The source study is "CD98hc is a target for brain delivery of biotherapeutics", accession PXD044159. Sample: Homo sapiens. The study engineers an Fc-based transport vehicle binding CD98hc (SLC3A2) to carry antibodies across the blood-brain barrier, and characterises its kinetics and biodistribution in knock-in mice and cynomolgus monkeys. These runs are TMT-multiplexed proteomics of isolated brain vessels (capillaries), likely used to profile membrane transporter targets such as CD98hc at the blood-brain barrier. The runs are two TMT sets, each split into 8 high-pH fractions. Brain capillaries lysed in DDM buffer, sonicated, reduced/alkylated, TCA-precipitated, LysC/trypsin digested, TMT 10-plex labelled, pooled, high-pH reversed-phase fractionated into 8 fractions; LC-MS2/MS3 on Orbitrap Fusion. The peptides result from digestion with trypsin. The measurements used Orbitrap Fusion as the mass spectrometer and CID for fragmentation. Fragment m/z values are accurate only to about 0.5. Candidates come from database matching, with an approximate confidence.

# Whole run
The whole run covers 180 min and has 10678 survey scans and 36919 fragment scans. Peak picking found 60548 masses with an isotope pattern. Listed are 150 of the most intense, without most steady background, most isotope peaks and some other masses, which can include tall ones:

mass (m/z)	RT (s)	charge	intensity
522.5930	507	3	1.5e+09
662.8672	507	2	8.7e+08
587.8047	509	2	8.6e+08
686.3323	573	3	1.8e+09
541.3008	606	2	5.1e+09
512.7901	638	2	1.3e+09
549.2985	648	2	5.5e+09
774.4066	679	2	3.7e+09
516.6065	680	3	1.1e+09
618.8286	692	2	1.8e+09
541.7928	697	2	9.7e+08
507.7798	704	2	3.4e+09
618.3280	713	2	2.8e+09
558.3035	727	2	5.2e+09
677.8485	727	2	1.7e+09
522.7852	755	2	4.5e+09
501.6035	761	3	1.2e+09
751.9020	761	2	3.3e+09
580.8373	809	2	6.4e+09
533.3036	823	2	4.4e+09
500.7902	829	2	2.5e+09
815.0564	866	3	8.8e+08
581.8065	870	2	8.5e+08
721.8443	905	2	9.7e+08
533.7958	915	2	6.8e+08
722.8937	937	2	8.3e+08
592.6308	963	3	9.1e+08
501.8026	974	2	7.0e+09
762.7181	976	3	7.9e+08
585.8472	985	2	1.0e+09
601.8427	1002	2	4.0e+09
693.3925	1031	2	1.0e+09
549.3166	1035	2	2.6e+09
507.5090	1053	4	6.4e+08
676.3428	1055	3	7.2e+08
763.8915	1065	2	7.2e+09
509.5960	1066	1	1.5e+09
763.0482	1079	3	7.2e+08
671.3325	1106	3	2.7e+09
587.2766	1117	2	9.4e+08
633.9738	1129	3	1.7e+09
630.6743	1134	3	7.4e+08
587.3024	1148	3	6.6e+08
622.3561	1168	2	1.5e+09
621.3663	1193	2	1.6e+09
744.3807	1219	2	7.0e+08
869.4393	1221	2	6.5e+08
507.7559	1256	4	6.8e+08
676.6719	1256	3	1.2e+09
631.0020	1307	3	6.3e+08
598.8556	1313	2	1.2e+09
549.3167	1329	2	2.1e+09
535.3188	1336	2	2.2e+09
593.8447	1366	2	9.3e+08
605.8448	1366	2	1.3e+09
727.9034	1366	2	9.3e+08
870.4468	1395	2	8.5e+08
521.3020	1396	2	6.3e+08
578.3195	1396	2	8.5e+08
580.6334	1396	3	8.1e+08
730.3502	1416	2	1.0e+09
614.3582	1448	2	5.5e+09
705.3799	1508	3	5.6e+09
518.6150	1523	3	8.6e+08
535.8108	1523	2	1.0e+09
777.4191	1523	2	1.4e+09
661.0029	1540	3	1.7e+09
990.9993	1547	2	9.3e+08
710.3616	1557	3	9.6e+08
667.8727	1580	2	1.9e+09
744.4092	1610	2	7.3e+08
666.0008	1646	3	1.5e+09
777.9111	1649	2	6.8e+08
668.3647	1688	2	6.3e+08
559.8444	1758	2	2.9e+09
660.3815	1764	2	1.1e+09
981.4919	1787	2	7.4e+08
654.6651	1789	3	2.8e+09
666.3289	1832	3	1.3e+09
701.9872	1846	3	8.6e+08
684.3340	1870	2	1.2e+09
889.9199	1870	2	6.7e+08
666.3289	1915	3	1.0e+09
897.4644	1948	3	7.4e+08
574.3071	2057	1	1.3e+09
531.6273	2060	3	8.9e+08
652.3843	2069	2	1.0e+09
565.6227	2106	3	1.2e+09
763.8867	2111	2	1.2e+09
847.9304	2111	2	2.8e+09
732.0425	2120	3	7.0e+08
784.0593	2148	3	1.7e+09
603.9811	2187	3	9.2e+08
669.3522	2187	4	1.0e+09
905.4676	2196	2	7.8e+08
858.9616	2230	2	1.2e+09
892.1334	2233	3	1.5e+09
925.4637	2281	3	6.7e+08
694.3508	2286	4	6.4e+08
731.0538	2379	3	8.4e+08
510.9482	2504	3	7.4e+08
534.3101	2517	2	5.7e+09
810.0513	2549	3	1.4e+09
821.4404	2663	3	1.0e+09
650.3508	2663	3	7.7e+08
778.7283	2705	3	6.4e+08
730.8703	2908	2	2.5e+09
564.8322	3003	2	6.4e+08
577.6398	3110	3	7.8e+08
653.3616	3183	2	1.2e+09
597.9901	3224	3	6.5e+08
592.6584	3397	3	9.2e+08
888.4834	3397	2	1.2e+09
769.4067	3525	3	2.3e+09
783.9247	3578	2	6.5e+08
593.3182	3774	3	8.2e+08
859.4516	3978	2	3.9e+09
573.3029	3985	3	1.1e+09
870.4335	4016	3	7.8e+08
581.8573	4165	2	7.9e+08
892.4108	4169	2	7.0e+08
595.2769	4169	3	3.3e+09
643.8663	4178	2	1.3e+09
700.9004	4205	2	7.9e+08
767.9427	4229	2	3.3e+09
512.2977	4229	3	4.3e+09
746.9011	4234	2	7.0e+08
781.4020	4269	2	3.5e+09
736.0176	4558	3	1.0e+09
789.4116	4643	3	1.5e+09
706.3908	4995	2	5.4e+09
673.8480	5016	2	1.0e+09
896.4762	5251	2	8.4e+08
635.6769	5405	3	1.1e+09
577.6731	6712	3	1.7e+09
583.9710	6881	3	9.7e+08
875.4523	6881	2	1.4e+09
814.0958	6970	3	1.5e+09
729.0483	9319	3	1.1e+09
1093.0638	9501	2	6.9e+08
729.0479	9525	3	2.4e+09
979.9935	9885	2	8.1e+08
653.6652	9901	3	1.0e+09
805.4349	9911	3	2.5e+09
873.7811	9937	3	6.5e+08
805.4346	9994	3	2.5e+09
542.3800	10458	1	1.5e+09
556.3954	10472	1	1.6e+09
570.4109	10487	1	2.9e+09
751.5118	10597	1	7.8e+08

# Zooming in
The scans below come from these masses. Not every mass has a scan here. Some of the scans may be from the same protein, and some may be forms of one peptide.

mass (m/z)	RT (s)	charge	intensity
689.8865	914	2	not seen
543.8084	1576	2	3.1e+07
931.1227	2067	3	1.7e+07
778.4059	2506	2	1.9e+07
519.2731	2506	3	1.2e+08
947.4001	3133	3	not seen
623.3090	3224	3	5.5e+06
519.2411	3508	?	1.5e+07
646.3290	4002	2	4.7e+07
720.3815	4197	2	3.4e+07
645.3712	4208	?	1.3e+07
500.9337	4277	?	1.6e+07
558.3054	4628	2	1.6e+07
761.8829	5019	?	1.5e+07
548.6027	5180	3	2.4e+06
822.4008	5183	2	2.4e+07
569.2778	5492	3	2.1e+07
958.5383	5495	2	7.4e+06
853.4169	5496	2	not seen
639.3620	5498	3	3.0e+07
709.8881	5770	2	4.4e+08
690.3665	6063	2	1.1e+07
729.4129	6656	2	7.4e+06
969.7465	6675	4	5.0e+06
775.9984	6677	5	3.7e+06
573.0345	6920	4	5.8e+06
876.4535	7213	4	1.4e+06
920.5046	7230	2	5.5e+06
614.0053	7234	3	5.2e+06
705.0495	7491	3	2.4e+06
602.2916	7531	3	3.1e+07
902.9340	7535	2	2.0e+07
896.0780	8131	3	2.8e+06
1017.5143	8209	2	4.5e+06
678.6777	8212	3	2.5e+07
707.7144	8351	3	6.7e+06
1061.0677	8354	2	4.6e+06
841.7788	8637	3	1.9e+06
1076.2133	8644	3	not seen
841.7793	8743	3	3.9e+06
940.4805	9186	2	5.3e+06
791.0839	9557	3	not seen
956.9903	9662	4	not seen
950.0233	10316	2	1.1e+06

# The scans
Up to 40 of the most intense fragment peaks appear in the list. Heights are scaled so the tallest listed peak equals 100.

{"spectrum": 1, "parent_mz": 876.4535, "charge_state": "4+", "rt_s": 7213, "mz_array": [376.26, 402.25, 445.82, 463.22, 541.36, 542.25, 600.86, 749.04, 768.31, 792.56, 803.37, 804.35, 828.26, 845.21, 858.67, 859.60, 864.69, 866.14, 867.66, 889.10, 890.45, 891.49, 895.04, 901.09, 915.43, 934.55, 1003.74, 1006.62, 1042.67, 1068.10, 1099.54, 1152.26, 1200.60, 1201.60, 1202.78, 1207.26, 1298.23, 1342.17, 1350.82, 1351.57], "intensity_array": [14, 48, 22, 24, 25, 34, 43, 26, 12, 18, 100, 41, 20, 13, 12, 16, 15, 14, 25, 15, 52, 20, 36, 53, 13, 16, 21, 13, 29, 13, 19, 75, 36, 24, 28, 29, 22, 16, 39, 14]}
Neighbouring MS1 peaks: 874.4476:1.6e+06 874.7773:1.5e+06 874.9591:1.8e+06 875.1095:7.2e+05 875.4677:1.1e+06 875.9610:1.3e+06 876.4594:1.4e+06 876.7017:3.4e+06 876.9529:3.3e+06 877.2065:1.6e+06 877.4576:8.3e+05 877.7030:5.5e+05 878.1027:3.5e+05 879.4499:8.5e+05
Peptide: (tmt)-AGLAPETTETPAGASETAQATDLSLSPGGESK(tmt) [highly likely]
Protein: Proline-rich transmembrane protein 2 (PRRT2, Q7Z6L0)
Ions assigned:
y6	803.37
y22 2+	1152.26
y7	890.45
y6 2+	402.25
b10 2+	600.86
y6 isotope	804.35
b26 2+	1350.82
b10	1200.60
b4	542.25
b23 2+	1207.26
b20 2+	1042.67
y23 2+	1202.78
b14 2+	749.04
b10 isotope	1201.60
y2	463.22
y7 2+	445.82
b25-H2O 2+	1298.23
y7 isotope	891.49
b9	1099.54
b15 2+	792.56
y1	376.26
y20 2+	1068.10
b6	768.31

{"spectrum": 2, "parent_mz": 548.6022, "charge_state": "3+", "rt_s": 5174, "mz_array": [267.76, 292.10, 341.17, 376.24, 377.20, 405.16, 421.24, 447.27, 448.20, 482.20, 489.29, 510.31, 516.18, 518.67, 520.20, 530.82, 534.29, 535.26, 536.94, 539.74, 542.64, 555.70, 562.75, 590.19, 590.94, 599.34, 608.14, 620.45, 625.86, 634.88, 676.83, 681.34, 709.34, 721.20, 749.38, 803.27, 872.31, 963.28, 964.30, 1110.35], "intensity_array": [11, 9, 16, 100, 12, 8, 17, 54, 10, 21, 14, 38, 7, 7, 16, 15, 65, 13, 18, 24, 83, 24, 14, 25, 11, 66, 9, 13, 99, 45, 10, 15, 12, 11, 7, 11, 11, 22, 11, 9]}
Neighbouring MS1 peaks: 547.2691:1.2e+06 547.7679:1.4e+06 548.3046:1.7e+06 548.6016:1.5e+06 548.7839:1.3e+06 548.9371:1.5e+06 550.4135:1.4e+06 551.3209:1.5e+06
Peptide: YQIDPDAC(cam)FSAK(tmt) [almost certain]
Protein: Non-selective voltage-gated ion channel VDAC1 (VDAC1, P21796)
Ions assigned:
y1	376.24
b11-H2O 2+	625.86
parent-H2O 3+	542.64
b10 2+	599.34
y3	534.29
y2	447.27
b11 2+	634.88
b10-H2O 2+	590.19
b9 2+	555.70
b8	963.28
b8 2+	482.20
y5 2+	421.24
y4 2+	341.17
b4	520.20
y4	681.34
y8 2+	562.75
y9 2+	620.45
y3 isotope	535.26
b7	803.27
y3 2+	267.76
b8 isotope	964.30
y10 2+	676.83
y2 isotope	448.20
b2	292.10
b9	1110.35
b3	405.16
y3-H2O	516.18

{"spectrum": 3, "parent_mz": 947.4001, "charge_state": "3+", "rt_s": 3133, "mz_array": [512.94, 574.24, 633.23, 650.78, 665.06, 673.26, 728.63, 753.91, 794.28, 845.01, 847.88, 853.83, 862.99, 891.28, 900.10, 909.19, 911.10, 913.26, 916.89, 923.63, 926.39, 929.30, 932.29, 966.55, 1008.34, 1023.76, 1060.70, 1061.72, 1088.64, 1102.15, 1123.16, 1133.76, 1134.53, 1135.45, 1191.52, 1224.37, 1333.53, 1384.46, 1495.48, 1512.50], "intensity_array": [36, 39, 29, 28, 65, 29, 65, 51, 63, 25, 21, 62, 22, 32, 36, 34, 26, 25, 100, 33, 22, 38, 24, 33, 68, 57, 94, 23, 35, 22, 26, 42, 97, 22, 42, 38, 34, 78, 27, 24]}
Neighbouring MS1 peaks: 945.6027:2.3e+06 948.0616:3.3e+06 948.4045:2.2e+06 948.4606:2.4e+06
Peptide: (tmt)-AC(cam)LPGYAGDGHQC(cam)TDVDEC(cam)SENR [almost certain]
Protein: Nidogen-2 (NID2, Q14112)
Ions assigned:
b15 2+	916.89
b9	1134.53
y11	1384.46
y8	1008.34
y5 or b11 2+	665.06
b12 2+	728.63
y6	794.28
y14 2+	853.83
b17 2+	1023.76
b10	1191.52
y20 2+	1133.76
b3	574.24
y10	1224.37
b18 2+	1088.64
y7	909.19
b22 2+	1333.53
b16 2+	966.55
b6 or y7-H2O	891.28
y17 3+	650.78
y12-NH3	1495.48
y15 2+	911.10
y14-H2O 2+	845.01
y12	1512.50
b9 isotope	1135.45

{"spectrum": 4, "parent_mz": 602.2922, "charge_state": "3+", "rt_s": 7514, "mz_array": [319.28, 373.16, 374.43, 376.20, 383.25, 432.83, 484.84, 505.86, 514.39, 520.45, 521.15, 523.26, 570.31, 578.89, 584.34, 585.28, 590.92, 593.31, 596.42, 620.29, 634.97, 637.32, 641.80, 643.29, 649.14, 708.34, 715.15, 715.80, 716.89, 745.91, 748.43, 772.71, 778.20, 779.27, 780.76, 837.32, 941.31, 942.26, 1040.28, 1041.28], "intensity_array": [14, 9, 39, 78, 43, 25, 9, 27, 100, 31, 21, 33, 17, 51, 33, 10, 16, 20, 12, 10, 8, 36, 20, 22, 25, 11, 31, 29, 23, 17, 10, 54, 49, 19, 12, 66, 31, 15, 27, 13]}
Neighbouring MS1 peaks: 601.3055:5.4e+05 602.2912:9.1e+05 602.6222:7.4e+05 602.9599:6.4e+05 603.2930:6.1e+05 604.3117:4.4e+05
Peptide: DEQFEEYVQNFK(tmt) [almost certain]
Protein: Amphiphysin (AMPH, P49418)
Ions assigned:
y6 2+	514.39
y1	376.20
y7 2+	578.89
b6	778.20
y4 2+	383.25
y3	637.32
y2	523.26
b7	941.31
b11 2+	715.15
b8 2+	520.45
b8	1040.28
y5 2+	432.83
b5	649.14
y8 2+	643.29
b10 2+	641.80
b6 isotope	779.27
b7 isotope	942.26
y3 2+	319.28
b8 isotope	1041.28
parent-H2O 3+	596.42
y10 2+	780.76
y3-NH3	620.29
y4-NH3	748.43
b3	373.16

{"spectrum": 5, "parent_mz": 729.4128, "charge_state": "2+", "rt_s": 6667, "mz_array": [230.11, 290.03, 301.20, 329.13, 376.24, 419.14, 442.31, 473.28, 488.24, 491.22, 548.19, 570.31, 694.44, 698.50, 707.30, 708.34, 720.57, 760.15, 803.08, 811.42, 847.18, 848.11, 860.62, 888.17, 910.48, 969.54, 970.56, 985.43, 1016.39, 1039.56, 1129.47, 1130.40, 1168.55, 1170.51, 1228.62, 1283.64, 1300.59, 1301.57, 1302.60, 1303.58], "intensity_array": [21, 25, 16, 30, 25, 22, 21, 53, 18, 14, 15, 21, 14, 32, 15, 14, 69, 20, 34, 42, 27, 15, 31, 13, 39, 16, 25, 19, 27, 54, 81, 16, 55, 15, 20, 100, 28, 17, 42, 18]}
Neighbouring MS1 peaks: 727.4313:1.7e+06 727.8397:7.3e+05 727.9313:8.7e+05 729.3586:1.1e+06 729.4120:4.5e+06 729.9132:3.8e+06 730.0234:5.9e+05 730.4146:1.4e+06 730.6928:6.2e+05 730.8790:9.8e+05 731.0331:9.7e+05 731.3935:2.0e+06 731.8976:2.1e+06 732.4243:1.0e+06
Peptide: (tmt)-VLQQLVEEDR [almost certain]
Protein: Proline-rich transmembrane protein 2 (PRRT2, Q7Z6L0)
Ions assigned:
b9	1283.64
y9	1129.47
parent-H2O 2+	720.57
b8	1168.55
b7	1039.56
b5	811.42
b6	910.48
b4	698.50
b1	329.13
y8	1016.39
y2	290.03
y3	419.14
b2	442.31
b3	570.31
y6	760.15
y9 isotope	1130.40
a1	301.20
y4	548.19

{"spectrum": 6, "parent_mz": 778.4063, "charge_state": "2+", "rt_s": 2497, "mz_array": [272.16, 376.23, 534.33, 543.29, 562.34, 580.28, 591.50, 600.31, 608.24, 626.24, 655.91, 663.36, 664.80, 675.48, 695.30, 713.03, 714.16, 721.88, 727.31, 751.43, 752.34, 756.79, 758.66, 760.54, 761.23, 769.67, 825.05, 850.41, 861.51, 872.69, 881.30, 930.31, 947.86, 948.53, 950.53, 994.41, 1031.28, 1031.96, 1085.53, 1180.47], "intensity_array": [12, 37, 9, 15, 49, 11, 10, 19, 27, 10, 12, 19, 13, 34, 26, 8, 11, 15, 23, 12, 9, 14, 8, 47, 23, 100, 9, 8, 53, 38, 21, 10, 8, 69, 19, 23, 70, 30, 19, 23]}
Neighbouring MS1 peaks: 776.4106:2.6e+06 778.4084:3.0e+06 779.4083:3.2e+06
Peptide: LNENHSGELWK(tmt) [almost certain]
Protein: Scaffold protein ILK (ILK, Q13418)
Ions assigned:
parent-H2O 2+	769.67
y6	948.53
y5	861.51
y2	562.34
y1	376.23
y3	675.48
b5	608.24
b6	695.30
b9	994.41
b10	1180.47
b8	881.30
y7	1085.53
y8 2+	600.31
y7 2+	543.29
y10 2+	721.88
y9 2+	664.80
y9-H2O 2+	655.91
a5	580.28
b7	752.34
y7-H2O 2+	534.33
y10-H2O 2+	713.03

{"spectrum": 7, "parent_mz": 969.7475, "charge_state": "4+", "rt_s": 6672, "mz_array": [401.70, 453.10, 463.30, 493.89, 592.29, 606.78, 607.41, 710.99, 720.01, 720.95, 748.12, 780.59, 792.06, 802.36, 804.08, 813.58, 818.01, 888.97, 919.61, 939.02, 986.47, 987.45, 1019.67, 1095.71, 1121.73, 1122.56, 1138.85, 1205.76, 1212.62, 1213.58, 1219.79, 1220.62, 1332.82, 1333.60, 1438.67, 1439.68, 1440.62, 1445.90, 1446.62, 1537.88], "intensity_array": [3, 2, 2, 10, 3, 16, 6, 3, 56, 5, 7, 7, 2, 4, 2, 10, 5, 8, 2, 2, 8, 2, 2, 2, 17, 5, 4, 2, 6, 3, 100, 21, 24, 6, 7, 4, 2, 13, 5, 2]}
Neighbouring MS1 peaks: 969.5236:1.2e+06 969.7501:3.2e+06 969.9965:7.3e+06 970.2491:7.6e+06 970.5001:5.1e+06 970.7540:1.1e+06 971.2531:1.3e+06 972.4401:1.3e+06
Peptide: (tmt)-RAPQAFEHSDVDGVVTSTDPVPEPEPSPLESK(tmt) [highly likely]
Protein: Junctional cadherin 5-associated protein (JCAD, Q9P266)
Ions assigned:
b21 2+	1219.79
y11 2+	720.01
b23 2+	1332.82
b19 2+	1121.73
y9 2+	606.78
b25 2+	1445.90
y7 2+	493.89
b21 3+	813.58
b23 3+	888.97
y7	986.47
y11	1438.67
b19 3+	748.12
y9	1212.62
y13 2+	818.01
y5	802.36
y11 isotope	1439.68
y9 isotope	1213.58
y5 2+	401.70
y3	592.29
y7 isotope	987.45
y2	463.30
b29 3+	1095.71
b12 2+	792.06

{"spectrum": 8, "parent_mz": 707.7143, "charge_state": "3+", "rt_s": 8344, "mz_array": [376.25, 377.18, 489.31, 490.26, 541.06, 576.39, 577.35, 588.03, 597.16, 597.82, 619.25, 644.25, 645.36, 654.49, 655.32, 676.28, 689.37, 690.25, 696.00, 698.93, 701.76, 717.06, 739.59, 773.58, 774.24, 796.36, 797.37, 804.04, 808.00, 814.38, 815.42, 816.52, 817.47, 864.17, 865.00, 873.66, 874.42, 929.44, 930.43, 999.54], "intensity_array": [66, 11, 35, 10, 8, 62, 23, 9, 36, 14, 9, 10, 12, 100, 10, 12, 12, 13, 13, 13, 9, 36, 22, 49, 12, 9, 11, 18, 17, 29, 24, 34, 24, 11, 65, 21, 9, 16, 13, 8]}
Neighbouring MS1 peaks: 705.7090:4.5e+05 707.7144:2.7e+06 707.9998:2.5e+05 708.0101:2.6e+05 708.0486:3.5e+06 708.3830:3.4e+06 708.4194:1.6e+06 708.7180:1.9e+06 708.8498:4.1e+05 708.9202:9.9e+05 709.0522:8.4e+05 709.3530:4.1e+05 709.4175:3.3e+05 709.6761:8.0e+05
Peptide: ITQTAEGLDPENYLSIK(tmt) [almost certain]
Protein: Nidogen-2 (NID2, Q14112)
Ions assigned:
y9 2+	654.49
y1	376.25
y3	576.39
b14 2+	773.58
y8 2+	597.16
b13 2+	717.06
y2	489.31
b8	814.38
y3 isotope	577.35
y11 2+	739.59
b16 2+	873.66
y12 2+	804.04
b15-H2O 2+	808.00
b9	929.44
y4	689.37
y1 isotope	377.18
y2 isotope	490.26
b6	644.25
b8-H2O	796.36

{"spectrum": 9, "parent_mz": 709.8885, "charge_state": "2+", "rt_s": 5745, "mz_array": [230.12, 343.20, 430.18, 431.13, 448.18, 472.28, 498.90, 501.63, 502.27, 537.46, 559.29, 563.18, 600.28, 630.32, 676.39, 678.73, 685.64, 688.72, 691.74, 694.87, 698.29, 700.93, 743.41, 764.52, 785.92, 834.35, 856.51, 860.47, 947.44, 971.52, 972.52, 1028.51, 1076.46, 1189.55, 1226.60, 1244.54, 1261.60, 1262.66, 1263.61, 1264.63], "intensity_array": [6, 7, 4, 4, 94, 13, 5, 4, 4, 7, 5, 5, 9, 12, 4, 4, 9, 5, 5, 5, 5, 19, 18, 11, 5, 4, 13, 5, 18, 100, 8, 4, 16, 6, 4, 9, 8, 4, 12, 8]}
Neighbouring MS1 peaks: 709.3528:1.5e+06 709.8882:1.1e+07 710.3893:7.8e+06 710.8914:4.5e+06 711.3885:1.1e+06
Peptide: (tmt)-IESALLDGSER [almost certain]
Protein: Nidogen-2 (NID2, Q14112)
Ions assigned:
b7	971.52
y4	448.18
parent-H2O 2+	700.93
y9	947.44
b5	743.41
y10	1076.46
b2	472.28
b6	856.51
b4	630.32
b10	1244.54
b7 isotope	972.52
b1	343.20
y5	563.18
b3	559.29
y8	860.47
b10-H2O	1226.60
b8	1028.51
y4-H2O	430.18
y6	676.39

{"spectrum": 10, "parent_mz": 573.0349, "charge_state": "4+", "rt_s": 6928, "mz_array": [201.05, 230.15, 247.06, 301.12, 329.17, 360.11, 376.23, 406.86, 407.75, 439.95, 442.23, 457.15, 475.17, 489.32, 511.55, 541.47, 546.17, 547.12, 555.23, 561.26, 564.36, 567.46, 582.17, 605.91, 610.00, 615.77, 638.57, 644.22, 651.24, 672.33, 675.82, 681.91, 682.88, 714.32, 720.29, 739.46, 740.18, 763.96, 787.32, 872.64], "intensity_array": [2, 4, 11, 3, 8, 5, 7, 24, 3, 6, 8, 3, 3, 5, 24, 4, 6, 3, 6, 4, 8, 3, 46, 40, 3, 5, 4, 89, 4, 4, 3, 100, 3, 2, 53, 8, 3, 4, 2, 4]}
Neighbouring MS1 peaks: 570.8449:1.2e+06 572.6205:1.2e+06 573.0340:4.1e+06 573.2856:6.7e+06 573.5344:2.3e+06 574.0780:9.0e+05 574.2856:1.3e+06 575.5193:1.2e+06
Peptide: MDIDAPDVDVHGPDWHLK(tmt) [almost certain]
Protein: Neuroblast differentiation-associated protein AHNAK (AHNAK, Q09666)
Ions assigned:
b13 2+	681.91
y15 3+	644.22
y17 3+	720.29
y13 3+	582.17
y14 3+	605.91
y4 2+	406.86
y11 3+	511.55
b2	247.06
b14 2+	739.46
y1	376.23
b5	546.17
b3	360.11
y2	489.32
y13 2+	872.64
b4	475.17
b4-H2O	457.15

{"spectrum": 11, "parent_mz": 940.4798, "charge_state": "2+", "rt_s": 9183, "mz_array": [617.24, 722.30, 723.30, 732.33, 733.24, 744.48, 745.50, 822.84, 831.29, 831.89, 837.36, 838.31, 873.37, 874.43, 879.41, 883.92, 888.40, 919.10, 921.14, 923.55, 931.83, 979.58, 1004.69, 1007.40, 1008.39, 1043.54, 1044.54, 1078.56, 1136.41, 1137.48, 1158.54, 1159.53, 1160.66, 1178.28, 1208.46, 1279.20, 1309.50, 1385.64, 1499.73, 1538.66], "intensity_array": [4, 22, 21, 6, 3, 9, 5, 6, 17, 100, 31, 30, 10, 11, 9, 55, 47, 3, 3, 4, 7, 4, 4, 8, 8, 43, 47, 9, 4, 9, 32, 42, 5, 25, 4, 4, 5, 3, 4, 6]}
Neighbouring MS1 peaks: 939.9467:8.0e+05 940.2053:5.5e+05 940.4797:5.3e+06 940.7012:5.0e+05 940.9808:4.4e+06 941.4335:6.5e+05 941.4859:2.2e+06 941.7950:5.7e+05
Peptide: (tmt)-ITQTAEGLDPENYLS [more likely than not]
Protein: Nidogen-2 (NID2, Q14112), if the peptide is right
Ions assigned:
b8	1043.54
b9	1158.54
y7	837.36
y6	722.30
b6	873.37
b5	744.48
y9	1007.40
b5 isotope	745.50
y10	1136.41

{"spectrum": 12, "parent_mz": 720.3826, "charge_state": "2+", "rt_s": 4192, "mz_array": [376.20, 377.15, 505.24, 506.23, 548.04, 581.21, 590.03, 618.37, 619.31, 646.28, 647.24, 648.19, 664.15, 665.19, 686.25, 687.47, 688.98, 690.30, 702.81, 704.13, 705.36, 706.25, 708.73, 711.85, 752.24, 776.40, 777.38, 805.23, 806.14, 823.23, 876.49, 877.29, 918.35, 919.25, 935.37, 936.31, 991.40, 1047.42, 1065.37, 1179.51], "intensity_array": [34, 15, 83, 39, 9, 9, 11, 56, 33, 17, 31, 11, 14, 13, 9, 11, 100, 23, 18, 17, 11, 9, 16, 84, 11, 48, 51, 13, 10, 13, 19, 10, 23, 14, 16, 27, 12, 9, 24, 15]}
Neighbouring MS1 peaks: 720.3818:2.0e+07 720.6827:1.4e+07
Peptide: FNTSDVSAIEK(tmt) [almost certain]
Protein: Hexokinase-1 (HK1, P19367)
Ions assigned:
parent-H2O 2+	711.85
y2	505.24
y3	618.37
y5	776.40
y1	376.20
y10 2+ or b6-NH3	647.24
b9-NH3	918.35
b6-H2O	646.28
b9	935.37
b6	664.15
b9-NH3 isotope	919.25
b8-NH3	805.23
y9 2+	590.03
b10-NH3	1047.42
b5-NH3	548.04

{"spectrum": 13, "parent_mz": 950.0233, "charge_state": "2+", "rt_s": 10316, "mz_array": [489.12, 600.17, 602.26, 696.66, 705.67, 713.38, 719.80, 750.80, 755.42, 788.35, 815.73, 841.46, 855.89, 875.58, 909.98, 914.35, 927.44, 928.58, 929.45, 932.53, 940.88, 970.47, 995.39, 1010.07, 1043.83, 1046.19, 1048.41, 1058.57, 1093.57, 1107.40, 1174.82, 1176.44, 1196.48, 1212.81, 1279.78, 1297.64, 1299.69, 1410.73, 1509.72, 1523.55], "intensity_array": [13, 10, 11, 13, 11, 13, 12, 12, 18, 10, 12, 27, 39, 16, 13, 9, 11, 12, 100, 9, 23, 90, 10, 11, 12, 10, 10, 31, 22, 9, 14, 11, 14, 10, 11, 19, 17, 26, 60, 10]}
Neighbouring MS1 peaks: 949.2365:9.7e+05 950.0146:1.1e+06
Peptide: (tmt)-AGLELGAEPETIVNSGL [highly likely]
Protein: Nidogen-2 (NID2, Q14112)
Ions assigned:
y9	929.45
b8	970.47
b13	1509.72
y10	1058.57
b7	841.46
b12	1410.73
parent-H2O 2+	940.88
b11	1297.64
y13	1299.69
b10	1196.48
b5	713.38
y5	489.12
y6	602.26
b4	600.17

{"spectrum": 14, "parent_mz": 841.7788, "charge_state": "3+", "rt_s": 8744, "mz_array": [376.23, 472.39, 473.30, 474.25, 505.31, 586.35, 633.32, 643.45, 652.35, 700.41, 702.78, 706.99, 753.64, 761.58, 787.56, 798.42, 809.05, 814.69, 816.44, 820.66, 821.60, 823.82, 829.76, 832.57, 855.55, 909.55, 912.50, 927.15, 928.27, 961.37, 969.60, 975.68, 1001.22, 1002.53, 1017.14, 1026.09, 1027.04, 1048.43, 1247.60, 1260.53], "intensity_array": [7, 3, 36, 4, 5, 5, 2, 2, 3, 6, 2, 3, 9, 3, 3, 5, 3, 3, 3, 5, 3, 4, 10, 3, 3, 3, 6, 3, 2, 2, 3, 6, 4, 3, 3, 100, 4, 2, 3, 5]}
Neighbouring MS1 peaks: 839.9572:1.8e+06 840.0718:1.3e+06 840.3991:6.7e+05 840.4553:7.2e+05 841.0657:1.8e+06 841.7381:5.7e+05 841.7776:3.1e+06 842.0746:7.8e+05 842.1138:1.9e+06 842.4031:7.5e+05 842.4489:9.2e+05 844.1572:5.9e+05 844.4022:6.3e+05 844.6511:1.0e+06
Peptide: (tmt)-EITQDTN(deam)DITYADLNLPK(tmt) [more likely than not] / (tmt)-EITQ(deam)DTNDITYADLNLPK(tmt) [less likely]
Localization is not certain.
Protein: Tyrosine-protein phosphatase non-receptor type substrate 1 (SIRPA, P78324)
Ions assigned (first sequence):
b16 2+	1026.09
y2	473.30
b11-H2O 2+	753.64
y1	376.23
y4	700.41
b9	1260.53
y3	586.35
y2 isotope	474.25
b15 2+	969.60
b5	816.44
b2	472.39

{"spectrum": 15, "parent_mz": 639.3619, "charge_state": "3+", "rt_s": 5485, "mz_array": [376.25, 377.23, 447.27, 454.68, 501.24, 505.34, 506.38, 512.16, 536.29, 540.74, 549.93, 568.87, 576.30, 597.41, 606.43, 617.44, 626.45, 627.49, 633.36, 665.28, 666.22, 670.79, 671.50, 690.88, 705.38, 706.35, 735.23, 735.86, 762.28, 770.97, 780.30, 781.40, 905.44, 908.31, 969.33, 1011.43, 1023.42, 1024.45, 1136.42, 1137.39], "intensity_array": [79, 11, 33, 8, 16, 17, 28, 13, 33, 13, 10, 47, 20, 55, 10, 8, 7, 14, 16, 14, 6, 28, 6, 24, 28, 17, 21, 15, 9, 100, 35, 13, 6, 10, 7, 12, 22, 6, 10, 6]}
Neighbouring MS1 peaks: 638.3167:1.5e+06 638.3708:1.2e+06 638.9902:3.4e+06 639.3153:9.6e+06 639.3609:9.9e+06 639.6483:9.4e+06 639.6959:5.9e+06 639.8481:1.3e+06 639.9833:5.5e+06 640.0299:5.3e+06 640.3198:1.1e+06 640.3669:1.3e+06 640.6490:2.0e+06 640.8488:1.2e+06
Peptide: (tmt)-ATVPAGEGVSLEEAK(tmt) [highly likely]
Protein: Amphiphysin (AMPH, P49418)
Ions assigned:
b14 2+	770.97
y1	376.25
b11-H2O 2+	597.41
y2	447.27
b9 2+	506.38
b12 2+	670.79
y4	705.38
b13 2+	735.23
y3	576.30
b3	501.24
parent-H2O 3+	633.36
b10-H2O 2+	540.74
b9	1011.43
y1 isotope	377.23
b10 2+	549.93
b11 2+	606.43
y6	905.44

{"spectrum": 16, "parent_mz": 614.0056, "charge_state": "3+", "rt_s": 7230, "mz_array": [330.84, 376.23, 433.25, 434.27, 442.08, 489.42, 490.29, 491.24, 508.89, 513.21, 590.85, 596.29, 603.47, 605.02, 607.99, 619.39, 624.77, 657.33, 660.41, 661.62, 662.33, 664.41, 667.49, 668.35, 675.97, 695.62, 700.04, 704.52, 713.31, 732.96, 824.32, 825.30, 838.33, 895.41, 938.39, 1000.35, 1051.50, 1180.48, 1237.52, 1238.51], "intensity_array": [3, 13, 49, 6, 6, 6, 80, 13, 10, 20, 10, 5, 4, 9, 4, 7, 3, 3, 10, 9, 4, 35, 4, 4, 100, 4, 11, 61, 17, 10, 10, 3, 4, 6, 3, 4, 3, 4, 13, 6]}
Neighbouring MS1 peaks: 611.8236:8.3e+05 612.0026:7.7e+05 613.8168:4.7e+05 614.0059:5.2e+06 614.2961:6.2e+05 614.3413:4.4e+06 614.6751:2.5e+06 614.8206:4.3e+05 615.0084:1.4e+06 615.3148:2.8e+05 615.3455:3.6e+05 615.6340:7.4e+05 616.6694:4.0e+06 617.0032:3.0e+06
Peptide: VNVEAPDVNLEGLGGK(tmt) [almost certain]
Protein: Neuroblast differentiation-associated protein AHNAK (AHNAK, Q09666)
Ions assigned:
b13 2+	675.97
y3	490.29
b14 2+	704.52
y2	433.25
y11 2+	664.41
b5	513.21
b12	1237.52
y1	376.23
y3 isotope	491.24
y12 2+	700.04
b11 2+	590.85
y8 2+	508.89
b15 2+	732.96
b8	824.32
y5	660.41
b12 2+	619.39
b4	442.08
y2 isotope	434.27
b12 isotope	1238.51
b11	1180.48
y4	603.47
b9	938.39
b8 isotope	825.30
b10	1051.50
y5 2+	330.84

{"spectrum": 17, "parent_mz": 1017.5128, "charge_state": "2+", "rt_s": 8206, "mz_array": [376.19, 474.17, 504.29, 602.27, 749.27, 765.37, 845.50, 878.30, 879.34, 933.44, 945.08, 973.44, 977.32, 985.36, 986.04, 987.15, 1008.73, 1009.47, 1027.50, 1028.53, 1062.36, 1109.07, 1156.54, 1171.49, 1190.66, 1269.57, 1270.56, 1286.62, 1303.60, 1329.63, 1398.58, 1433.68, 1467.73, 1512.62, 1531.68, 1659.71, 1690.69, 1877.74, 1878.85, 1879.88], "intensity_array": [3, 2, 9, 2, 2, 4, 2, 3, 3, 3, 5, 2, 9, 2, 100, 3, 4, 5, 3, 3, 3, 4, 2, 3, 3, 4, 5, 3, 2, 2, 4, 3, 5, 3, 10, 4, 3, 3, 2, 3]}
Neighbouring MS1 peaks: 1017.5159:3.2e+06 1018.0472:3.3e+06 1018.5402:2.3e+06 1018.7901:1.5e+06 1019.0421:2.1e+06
Compared with scan 4, this peptide measures about 229.16 Da heavier. Shared peaks include that scan's y1. Shifted by that mass: that scan's b3 to 602.27, b5 to 878.30, b8 to 1269.57.
Peptide: (tmt)-DEQFEEYVQNFK(tmt) [highly likely]
Protein: Amphiphysin (AMPH, P49418)
Ions assigned:
b6 2+	504.29
b8	1269.57
y4	765.37
b5	878.30
y6	1027.50
y1	376.19
b2	474.17
y7	1156.54
y11 2+	845.50
b4	749.27
b3	602.27

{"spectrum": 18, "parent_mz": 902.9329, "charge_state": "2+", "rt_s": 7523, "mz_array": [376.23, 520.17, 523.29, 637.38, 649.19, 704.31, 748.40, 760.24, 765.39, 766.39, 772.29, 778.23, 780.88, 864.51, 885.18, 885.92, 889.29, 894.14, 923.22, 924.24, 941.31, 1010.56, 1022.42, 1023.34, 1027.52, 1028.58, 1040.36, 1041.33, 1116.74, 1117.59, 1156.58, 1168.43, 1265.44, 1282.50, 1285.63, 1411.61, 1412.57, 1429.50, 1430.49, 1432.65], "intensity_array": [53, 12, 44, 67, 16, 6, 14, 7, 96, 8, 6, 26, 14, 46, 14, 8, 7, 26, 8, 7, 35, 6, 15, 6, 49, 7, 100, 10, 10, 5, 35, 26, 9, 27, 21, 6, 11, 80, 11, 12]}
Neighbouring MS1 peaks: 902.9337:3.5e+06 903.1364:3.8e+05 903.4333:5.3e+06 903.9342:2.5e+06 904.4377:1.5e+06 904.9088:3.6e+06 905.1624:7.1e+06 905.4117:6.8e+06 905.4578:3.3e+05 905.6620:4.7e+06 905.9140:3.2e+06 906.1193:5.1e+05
The same neutral mass as scan 4, in a different charge state and at about the same time. Shared peaks include that scan's b5, b6, b7, b8, y1, y2, y3 and y10 2+.
Peptide: DEQFEEYVQNFK(tmt) [almost certain]
Protein: Amphiphysin (AMPH, P49418)
Ions assigned:
b8	1040.36
y4	765.39
b11	1429.50
y3	637.38
y1	376.23
y6	1027.52
y5	864.51
y2	523.29
y7	1156.58
b7	941.31
b10	1282.50
b6	778.23
b9	1168.43
parent-H2O 2+	894.14
y8	1285.63
b5	649.19
b8-H2O	1022.42
y4-NH3	748.40
y10 2+	780.88
y9	1432.65
b4	520.17
b11 isotope	1430.49
b11-NH3	1412.57
b8 isotope	1041.33
b10-NH3	1265.44
b7-H2O	923.22
y4 isotope	766.39
y6 isotope	1028.58
b6-H2O	760.24
b11-H2O	1411.61
y6-NH3	1010.56

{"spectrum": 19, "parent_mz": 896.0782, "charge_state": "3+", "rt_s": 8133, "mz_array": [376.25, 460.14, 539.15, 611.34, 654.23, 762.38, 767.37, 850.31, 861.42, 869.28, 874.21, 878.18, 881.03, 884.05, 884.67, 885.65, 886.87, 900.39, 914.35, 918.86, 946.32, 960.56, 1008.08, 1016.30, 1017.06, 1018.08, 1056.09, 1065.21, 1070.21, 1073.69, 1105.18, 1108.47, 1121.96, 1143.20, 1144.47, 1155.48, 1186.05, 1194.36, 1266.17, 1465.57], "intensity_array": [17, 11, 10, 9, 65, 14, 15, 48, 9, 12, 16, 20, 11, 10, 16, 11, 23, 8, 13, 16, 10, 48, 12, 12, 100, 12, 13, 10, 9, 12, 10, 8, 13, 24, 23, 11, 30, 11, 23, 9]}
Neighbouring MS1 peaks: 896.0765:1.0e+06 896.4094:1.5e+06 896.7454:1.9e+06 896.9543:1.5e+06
Peptide: (tmt)-DDQYVPQC(cam)DDLGHFIPLQC(cam)H [almost certain]
Protein: Nidogen-2 (NID2, Q14112)
Ions assigned:
b15 2+	1017.06
y5	654.23
b14 2+	960.56
b5	850.31
b18 2+	1186.05
b19 2+	1266.17
b13 2+	886.87
b4 2+	376.25
y15 2+	918.86
y6	767.37
y7	914.35
b17 2+	1121.96
b15-H2O 2+	1008.08
b2	460.14
y18-H2O 2+	1105.18
y4-H2O	539.15
y10 2+	611.34
y14-H2O 2+	861.42
b10	1465.57
y9	1108.47

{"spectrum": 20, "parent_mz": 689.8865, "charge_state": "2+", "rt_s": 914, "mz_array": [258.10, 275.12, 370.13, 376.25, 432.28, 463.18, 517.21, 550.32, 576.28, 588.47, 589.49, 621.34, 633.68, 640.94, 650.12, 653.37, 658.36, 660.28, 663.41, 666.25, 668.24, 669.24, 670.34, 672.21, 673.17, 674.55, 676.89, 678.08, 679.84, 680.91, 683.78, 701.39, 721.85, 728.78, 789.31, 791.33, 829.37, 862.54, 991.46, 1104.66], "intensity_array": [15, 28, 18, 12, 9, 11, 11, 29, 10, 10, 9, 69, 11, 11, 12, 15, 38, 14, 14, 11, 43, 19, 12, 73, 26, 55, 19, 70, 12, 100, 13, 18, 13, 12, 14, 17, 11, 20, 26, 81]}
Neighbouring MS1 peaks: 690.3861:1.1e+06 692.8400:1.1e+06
Peptide: HHLEALQSSK(tmt) [almost certain]
Protein: Amphiphysin (AMPH, P49418)
Ions assigned:
parent-H2O 2+	680.91
y8	1104.66
y9 2+	621.34
y3	550.32
b2	275.12
y7	991.46
y6	862.54
b6	701.39
b3-H2O	370.13
y5	791.33
b2-NH3	258.10
y4-H2O	660.28
y1	376.25
b4	517.21
y2	463.18
b7	829.37

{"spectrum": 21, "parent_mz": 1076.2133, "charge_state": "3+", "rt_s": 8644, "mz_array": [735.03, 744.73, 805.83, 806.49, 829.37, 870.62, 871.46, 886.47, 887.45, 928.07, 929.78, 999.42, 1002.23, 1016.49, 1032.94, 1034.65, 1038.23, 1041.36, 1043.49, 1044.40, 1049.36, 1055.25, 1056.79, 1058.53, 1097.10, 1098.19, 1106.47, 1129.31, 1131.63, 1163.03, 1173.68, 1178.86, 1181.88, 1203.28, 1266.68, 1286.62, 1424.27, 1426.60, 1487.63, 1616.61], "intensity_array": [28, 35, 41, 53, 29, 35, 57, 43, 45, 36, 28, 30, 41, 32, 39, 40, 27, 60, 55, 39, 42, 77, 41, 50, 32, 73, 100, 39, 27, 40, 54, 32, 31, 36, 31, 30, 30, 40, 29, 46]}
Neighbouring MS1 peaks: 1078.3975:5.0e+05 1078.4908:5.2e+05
Peptide: (tmt)-GDINIEGPSM(ox)N(deam)IEGPDLNVEGPEGGLK(tmt) [less likely] / (tmt)-GDINIEGPSM(ox)NIEGPDLN(deam)VEGPEGGLK(tmt) [less likely] / (tmt)-GDINIEGP(ox)SMNIEGPDLN(deam)VEGPEGGLK(tmt) [less likely] / (tmt)-GDIN(deam)IEGPSM(ox)NIEGPDLNVEGPEGGLK(tmt) [less likely]
Localization is not certain.
Protein: Neuroblast differentiation-associated protein AHNAK (AHNAK, Q09666), if the peptide is right
Ions assigned (first sequence):
b19 2+	1106.47
b6	871.46
y18 2+	1058.53
b13	1616.61
y7	886.47
b18 2+	1056.79
y14 2+	805.83
b26 2+	1426.60
y15 2+	870.62
y21 2+	1178.86
y6	829.37
b12	1487.63

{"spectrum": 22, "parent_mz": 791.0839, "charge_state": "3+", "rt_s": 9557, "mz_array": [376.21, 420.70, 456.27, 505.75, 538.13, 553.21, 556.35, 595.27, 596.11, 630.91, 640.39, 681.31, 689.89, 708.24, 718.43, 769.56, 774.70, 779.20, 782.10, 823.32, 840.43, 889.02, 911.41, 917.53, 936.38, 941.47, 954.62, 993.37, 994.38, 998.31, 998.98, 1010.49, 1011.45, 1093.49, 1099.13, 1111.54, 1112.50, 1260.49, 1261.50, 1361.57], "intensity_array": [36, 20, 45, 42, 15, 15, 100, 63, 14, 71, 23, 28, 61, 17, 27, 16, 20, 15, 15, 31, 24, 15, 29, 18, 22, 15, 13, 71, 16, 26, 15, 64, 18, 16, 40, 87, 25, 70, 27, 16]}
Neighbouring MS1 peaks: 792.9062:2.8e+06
Peptide: (tmt)-AEEPLAAVTPAVGLDLGM(ox)DTR [almost certain]
Protein: Amphiphysin (AMPH, P49418)
Ions assigned:
b9 2+	556.35
b9	1111.54
y9	993.37
y12 2+	630.91
y12	1260.49
b8	1010.49
y5	595.27
b12 2+	689.89
b7 2+	456.27
b8 2+	505.75
b20 2+	1099.13
y7	823.32
b7	911.41
y13 2+	681.31
b13 2+	718.43
y12 isotope	1261.50
b9 isotope	1112.50
b6	840.43
b11 2+	640.39
y8	936.38
b6 2+	420.70
b14 2+	774.70
b17 2+	917.53
b8 isotope	1011.45
y6	708.24
b9-H2O	1093.49
y13	1361.57
y9 isotope	994.38
y4	538.13
b16 2+	889.02
y5 isotope	596.11

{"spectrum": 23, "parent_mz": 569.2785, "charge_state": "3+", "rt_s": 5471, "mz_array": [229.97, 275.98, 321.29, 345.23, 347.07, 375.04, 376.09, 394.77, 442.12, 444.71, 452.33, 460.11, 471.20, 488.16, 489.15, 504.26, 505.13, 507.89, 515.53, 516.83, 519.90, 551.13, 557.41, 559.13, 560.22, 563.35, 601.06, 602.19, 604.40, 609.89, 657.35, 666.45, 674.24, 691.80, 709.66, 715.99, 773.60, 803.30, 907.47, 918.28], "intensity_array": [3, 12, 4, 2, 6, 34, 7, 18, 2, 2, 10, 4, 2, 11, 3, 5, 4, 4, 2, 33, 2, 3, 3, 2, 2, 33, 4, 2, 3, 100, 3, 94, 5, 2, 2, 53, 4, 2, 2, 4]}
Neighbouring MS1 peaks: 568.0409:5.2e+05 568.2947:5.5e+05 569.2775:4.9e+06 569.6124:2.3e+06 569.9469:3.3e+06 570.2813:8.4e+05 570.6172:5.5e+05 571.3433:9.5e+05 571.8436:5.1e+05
Peptide: C(cam)DVLWEDFHQK(tmt) [almost certain]
Protein: Amphiphysin (AMPH, P49418)
Ions assigned:
y7 2+	609.89
y8 2+	666.45
y9 2+	715.99
b3	375.04
y6 2+	516.83
parent-H2O 3+	563.35
y4 2+	394.77
b2	275.98
b4	488.16
y5 2+	452.33
a3	347.07
y2	504.26
b5	674.24
b7	918.28
y3 2+	321.29
b4 isotope	489.15
b6	803.30

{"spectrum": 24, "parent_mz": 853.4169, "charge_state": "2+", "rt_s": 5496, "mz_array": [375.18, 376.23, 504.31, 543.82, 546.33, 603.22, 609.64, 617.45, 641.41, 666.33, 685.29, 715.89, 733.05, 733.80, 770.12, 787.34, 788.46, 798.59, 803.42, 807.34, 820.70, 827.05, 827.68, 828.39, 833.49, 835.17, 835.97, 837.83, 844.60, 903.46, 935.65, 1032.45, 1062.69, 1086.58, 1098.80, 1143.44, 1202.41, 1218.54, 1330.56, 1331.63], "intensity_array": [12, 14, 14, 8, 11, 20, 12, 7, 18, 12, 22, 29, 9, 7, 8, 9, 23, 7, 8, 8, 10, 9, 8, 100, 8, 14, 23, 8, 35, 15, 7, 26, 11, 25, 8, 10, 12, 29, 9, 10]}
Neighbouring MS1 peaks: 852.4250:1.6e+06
Same neutral mass as scan 23, at another charge and at about the same time. Recurring here: scan 23's b3, b6, y2, y8 2+ and y9 2+.
Peptide: C(cam)DVLWEDFHQK(tmt) [almost certain]
Protein: Amphiphysin (AMPH, P49418)
Ions assigned:
parent-H2O 2+	844.60
y7	1218.54
y9 2+	715.89
y6	1032.45
y4	788.46
y3	641.41
y5	903.46
y1	376.23
y2	504.31
b9	1202.41
b3	375.18
y8 2+	666.33
y8	1331.63
b10	1330.56
b6	803.42

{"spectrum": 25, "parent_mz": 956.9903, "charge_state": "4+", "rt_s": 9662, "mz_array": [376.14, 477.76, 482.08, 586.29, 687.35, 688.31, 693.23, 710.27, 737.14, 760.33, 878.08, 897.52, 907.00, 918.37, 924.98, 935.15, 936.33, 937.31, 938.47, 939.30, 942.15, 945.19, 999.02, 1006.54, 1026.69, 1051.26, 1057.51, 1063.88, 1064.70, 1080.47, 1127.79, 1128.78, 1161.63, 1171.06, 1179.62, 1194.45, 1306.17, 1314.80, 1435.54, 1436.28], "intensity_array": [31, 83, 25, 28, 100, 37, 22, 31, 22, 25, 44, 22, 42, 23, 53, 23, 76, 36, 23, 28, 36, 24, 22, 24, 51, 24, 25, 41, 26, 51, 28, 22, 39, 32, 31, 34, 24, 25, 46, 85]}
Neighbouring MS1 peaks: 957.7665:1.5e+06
Peptide: (tmt)-SVGLTPGQEQGASELEGSLGEASTIEIPPGESLQAR selected as M+1 [about even]
Protein: Junctional cadherin 5-associated protein (JCAD, Q9P266), if the peptide is right
Ions assigned:
b5	687.35
y9 2+	477.76
b9-H2O	1080.47
b19-H2O 2+	1026.69
b27 2+	1435.54
y17 2+	878.08
b20 2+	1063.88
b5 isotope	688.31
y22 2+	1127.79
b4	586.29
y7	760.33
b25 2+	1314.80
y20 2+	1006.54

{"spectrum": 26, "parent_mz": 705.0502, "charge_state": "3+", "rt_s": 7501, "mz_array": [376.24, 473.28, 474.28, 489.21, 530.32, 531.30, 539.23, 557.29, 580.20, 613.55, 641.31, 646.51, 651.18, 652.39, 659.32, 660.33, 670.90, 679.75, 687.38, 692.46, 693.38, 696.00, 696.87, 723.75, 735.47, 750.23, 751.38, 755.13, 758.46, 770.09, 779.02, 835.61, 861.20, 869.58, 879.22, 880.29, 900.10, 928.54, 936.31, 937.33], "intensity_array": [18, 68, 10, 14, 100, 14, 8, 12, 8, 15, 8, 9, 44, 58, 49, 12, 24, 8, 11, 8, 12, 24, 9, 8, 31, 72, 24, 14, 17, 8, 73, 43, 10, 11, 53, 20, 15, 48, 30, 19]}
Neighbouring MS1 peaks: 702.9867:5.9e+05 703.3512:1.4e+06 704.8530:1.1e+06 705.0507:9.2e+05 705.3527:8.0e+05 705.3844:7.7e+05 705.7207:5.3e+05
Peptide: SAVGELSEDSSNVVHLIK(tmt) [almost certain]
Protein: Integrin beta-2 (ITGB2, P05107)
Ions assigned:
y12 2+	779.02
y16 3+	652.39
y15 2+	928.54
y13 2+	835.61
y11 2+	735.47
y10 2+	670.90
y1	376.24
y14 2+	900.10
y2	489.21
b6	557.29
b17 2+	869.58
b6-H2O	539.23
y12-H2O 2+	770.09

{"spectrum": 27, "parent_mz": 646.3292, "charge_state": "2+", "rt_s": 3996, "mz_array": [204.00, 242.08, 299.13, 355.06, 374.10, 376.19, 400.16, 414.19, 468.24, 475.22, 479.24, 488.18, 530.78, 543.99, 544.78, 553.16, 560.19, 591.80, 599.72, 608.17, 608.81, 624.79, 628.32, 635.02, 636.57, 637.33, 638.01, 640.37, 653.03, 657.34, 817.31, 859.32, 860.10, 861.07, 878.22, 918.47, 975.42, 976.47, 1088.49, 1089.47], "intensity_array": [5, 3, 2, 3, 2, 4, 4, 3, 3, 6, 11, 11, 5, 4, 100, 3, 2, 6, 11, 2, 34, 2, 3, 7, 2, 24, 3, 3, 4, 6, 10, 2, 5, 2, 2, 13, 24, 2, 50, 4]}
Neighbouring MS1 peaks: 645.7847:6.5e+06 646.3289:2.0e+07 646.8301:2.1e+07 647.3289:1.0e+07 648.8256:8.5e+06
Peptide: (tmt)-LADQC(cam)TGLQG [almost certain]
Protein: Tubulin alpha-1A chain (TUBA1A, Q71U36) (or a close relative)
Ions assigned:
b8	1088.49
parent-H2O 2+	637.33
b7	975.42
b6	918.47
b5	817.31
b4	657.34
y5	475.22
y2	204.00
b8 isotope	1089.47
b4-NH3	640.37
b2	414.19
y3-H2O	299.13
y4	374.10
b7 isotope	976.47

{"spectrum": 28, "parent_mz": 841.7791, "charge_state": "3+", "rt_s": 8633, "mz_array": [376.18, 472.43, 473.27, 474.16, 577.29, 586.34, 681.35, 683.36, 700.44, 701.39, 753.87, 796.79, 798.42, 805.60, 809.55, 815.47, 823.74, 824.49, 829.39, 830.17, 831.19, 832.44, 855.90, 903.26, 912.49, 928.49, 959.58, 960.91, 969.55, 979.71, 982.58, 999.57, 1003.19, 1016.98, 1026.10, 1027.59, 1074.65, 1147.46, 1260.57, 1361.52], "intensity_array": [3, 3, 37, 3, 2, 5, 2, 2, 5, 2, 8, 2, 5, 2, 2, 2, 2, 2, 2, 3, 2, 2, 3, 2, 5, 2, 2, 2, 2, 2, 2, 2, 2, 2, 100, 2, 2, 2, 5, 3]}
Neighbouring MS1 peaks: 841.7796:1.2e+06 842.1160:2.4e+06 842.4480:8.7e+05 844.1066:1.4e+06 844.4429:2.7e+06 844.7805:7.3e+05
Peptide: (tmt)-EITQDTN(deam)DITYADLNLPK(tmt) [highly likely] / (tmt)-EITQ(deam)DTNDITYADLNLPK(tmt) [less likely]
Localization is not certain.
Protein: Tyrosine-protein phosphatase non-receptor type substrate 1 (SIRPA, P78324)
Ions assigned (first sequence):
b16 2+	1026.10
y2	473.27
b11-H2O 2+	753.87
y4	700.44
b9	1260.57
y3	586.34
b2	472.43
y1	376.18
y2 isotope	474.16
b13 2+	855.90
b10	1361.52
b16-H2O 2+	1016.98
b15 2+	969.55
y6	928.49
b8	1147.46
y7	999.57

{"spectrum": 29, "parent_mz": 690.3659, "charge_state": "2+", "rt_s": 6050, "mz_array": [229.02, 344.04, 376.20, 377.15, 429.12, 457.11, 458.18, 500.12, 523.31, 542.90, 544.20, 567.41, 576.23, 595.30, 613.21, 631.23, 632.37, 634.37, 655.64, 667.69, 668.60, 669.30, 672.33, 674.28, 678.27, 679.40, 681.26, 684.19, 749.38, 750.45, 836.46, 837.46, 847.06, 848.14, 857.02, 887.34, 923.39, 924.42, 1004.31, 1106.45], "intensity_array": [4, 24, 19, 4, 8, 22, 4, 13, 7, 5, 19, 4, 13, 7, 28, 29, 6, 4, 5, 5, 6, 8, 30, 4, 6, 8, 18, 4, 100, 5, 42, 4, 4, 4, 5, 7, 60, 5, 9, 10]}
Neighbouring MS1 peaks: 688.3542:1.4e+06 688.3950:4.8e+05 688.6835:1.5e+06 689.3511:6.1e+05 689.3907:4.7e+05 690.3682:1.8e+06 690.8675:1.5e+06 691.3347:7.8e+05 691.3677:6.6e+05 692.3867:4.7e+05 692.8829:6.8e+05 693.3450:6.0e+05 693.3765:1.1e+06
Peptide: DIDISSPEFK(tmt) [almost certain]
Protein: Neuroblast differentiation-associated protein AHNAK (AHNAK, Q09666)
Ions assigned:
y4	749.38
y6	923.39
y5	836.46
b6	631.23
b6-H2O	613.21
b3	344.04
b4	457.11
y1	376.20
b5	544.20
parent-H2O 2+	681.26
y8 2+	576.23
b9	1004.31
a4	429.12
y2	523.31
b6 isotope	632.37
y4 isotope	750.45
y6 isotope	924.42
b2	229.02
b4 isotope	458.18
y1 isotope	377.15
y5 isotope	837.46
y3-H2O	634.37

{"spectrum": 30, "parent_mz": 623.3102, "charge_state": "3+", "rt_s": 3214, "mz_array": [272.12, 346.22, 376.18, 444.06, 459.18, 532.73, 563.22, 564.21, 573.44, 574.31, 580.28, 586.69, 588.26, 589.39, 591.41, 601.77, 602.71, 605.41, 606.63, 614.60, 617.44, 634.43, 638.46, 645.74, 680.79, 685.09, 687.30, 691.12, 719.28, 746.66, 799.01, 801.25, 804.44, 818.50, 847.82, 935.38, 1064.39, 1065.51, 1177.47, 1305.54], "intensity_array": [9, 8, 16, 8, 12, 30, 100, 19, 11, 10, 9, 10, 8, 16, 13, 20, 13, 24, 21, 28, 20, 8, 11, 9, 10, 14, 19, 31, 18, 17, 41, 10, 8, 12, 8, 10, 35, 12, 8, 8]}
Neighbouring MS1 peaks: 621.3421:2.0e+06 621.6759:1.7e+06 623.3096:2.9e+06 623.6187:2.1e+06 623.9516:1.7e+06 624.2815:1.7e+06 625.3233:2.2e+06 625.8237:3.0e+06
Peptide: (tmt)-SESWSEELQPGHPR [almost certain]
Protein: Junctional cadherin 5-associated protein (JCAD, Q9P266)
Ions assigned:
y5	563.22
b12 2+	799.01
b7	1064.39
y6	691.12
b7 2+	532.73
parent-H2O 3+	617.44
y5 isotope	564.21
b4	719.28
b8 2+	589.39
b7 isotope	1065.51
b6	935.38
b8-H2O 2+	580.28
y2	272.12
y7	804.44
b8	1177.47
b9	1305.54
b13 2+	847.82
y6 2+	346.22

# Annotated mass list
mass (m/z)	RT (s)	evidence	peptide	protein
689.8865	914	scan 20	HHLEALQSSK(tmt)	AMPH
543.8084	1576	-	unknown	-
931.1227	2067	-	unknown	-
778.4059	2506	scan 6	LNENHSGELWK(tmt)	ILK
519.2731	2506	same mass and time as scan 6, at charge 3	LNENHSGELWK(tmt)	ILK
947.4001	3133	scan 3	(tmt)-AC(cam)LPGYAGDGHQC(cam)TDVDEC(cam)SENR	NID2
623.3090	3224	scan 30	(tmt)-SESWSEELQPGHPR	JCAD
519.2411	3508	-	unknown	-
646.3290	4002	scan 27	(tmt)-LADQC(cam)TGLQG	TUBA1A (or a close relative)
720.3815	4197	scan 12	FNTSDVSAIEK(tmt)	HK1
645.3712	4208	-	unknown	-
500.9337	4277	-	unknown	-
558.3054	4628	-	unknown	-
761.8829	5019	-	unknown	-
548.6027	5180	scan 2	YQIDPDAC(cam)FSAK(tmt)	VDAC1
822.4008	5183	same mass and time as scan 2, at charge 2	YQIDPDAC(cam)FSAK(tmt)	VDAC1
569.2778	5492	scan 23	C(cam)DVLWEDFHQK(tmt)	AMPH
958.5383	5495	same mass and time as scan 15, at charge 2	(tmt)-ATVPAGEGVSLEEAK(tmt)	AMPH
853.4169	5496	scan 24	C(cam)DVLWEDFHQK(tmt)	AMPH
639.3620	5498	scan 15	(tmt)-ATVPAGEGVSLEEAK(tmt)	AMPH
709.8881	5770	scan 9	(tmt)-IESALLDGSER	NID2
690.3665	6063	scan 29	DIDISSPEFK(tmt)	AHNAK
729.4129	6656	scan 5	(tmt)-VLQQLVEEDR	PRRT2
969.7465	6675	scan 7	(tmt)-RAPQAFEHSDVDGVVTSTDPVPEPEPSPLESK(tmt)	JCAD
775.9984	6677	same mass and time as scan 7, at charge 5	(tmt)-RAPQAFEHSDVDGVVTSTDPVPEPEPSPLESK(tmt)	JCAD
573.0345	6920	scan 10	MDIDAPDVDVHGPDWHLK(tmt)	AHNAK
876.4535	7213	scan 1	(tmt)-AGLAPETTETPAGASETAQATDLSLSPGGESK(tmt)	PRRT2
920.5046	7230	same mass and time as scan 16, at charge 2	VNVEAPDVNLEGLGGK(tmt)	AHNAK
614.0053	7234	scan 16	VNVEAPDVNLEGLGGK(tmt)	AHNAK
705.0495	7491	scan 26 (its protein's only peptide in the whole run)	SAVGELSEDSSNVVHLIK(tmt)	ITGB2 (rests on one peptide)
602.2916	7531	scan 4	DEQFEEYVQNFK(tmt)	AMPH
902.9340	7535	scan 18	DEQFEEYVQNFK(tmt)	AMPH
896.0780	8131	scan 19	(tmt)-DDQYVPQC(cam)DDLGHFIPLQC(cam)H	NID2
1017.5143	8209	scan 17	(tmt)-DEQFEEYVQNFK(tmt)	AMPH
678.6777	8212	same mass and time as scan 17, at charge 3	(tmt)-DEQFEEYVQNFK(tmt)	AMPH
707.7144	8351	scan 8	ITQTAEGLDPENYLSIK(tmt)	NID2
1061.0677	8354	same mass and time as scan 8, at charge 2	ITQTAEGLDPENYLSIK(tmt)	NID2
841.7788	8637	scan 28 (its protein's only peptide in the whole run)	(tmt)-EITQDTN(deam)DITYADLNLPK(tmt) (site uncertain)	SIRPA (rests on one peptide)
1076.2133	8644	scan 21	(tmt)-GDINIEGPSM(ox)N(deam)IEGPDLNVEGPEGGLK(tmt) (only a guess)	AHNAK, if the peptide is right
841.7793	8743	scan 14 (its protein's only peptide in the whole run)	(tmt)-EITQDTN(deam)DITYADLNLPK(tmt) (site uncertain)	SIRPA (rests on one peptide)
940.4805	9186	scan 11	(tmt)-ITQTAEGLDPENYLS (uncertain)	NID2, if the peptide is right
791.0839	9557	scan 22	(tmt)-AEEPLAAVTPAVGLDLGM(ox)DTR	AMPH
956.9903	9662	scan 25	(tmt)-SVGLTPGQEQGASELEGSLGEASTIEIPPGESLQAR selected as M+1 (uncertain)	JCAD, if the peptide is right
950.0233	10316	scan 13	(tmt)-AGLELGAEPETIVNSGL	NID2

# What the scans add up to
- Scans 1 and 5: 2 peptides of Proline-rich transmembrane protein 2 (PRRT2, Q7Z6L0). These scans cover residues 65-96 and 218-227 of its 340 residues.
- Scans 3, 8, 9, 13 and 19: 5 peptides of Nidogen-2 (NID2, Q14112). These scans cover residues 629-645, 878-900, 1036-1055, 1169-1185 and 1210-1220 of its 1375 residues. Scan 11 may belong here too.
- Scans 4, 15, 17, 18, 20, 22, 23 and 24: 5 peptides of Amphiphysin (AMPH, P49418). These scans cover residues 36-47, 102-112, 150-159, 437-457 and 497-511 of its 695 residues.
- Scans 7 and 30: 2 peptides of Junctional cadherin 5-associated protein (JCAD, Q9P266). These scans cover residues 913-926 and 1168-1199 of its 1359 residues. Scan 25 may belong here too.
- Scans 10, 16 and 29: 3 peptides of Neuroblast differentiation-associated protein AHNAK (AHNAK, Q09666). These scans cover residues 172-181, 664-679 and 2030-2047 of its 5890 residues. Scan 21 may belong here too.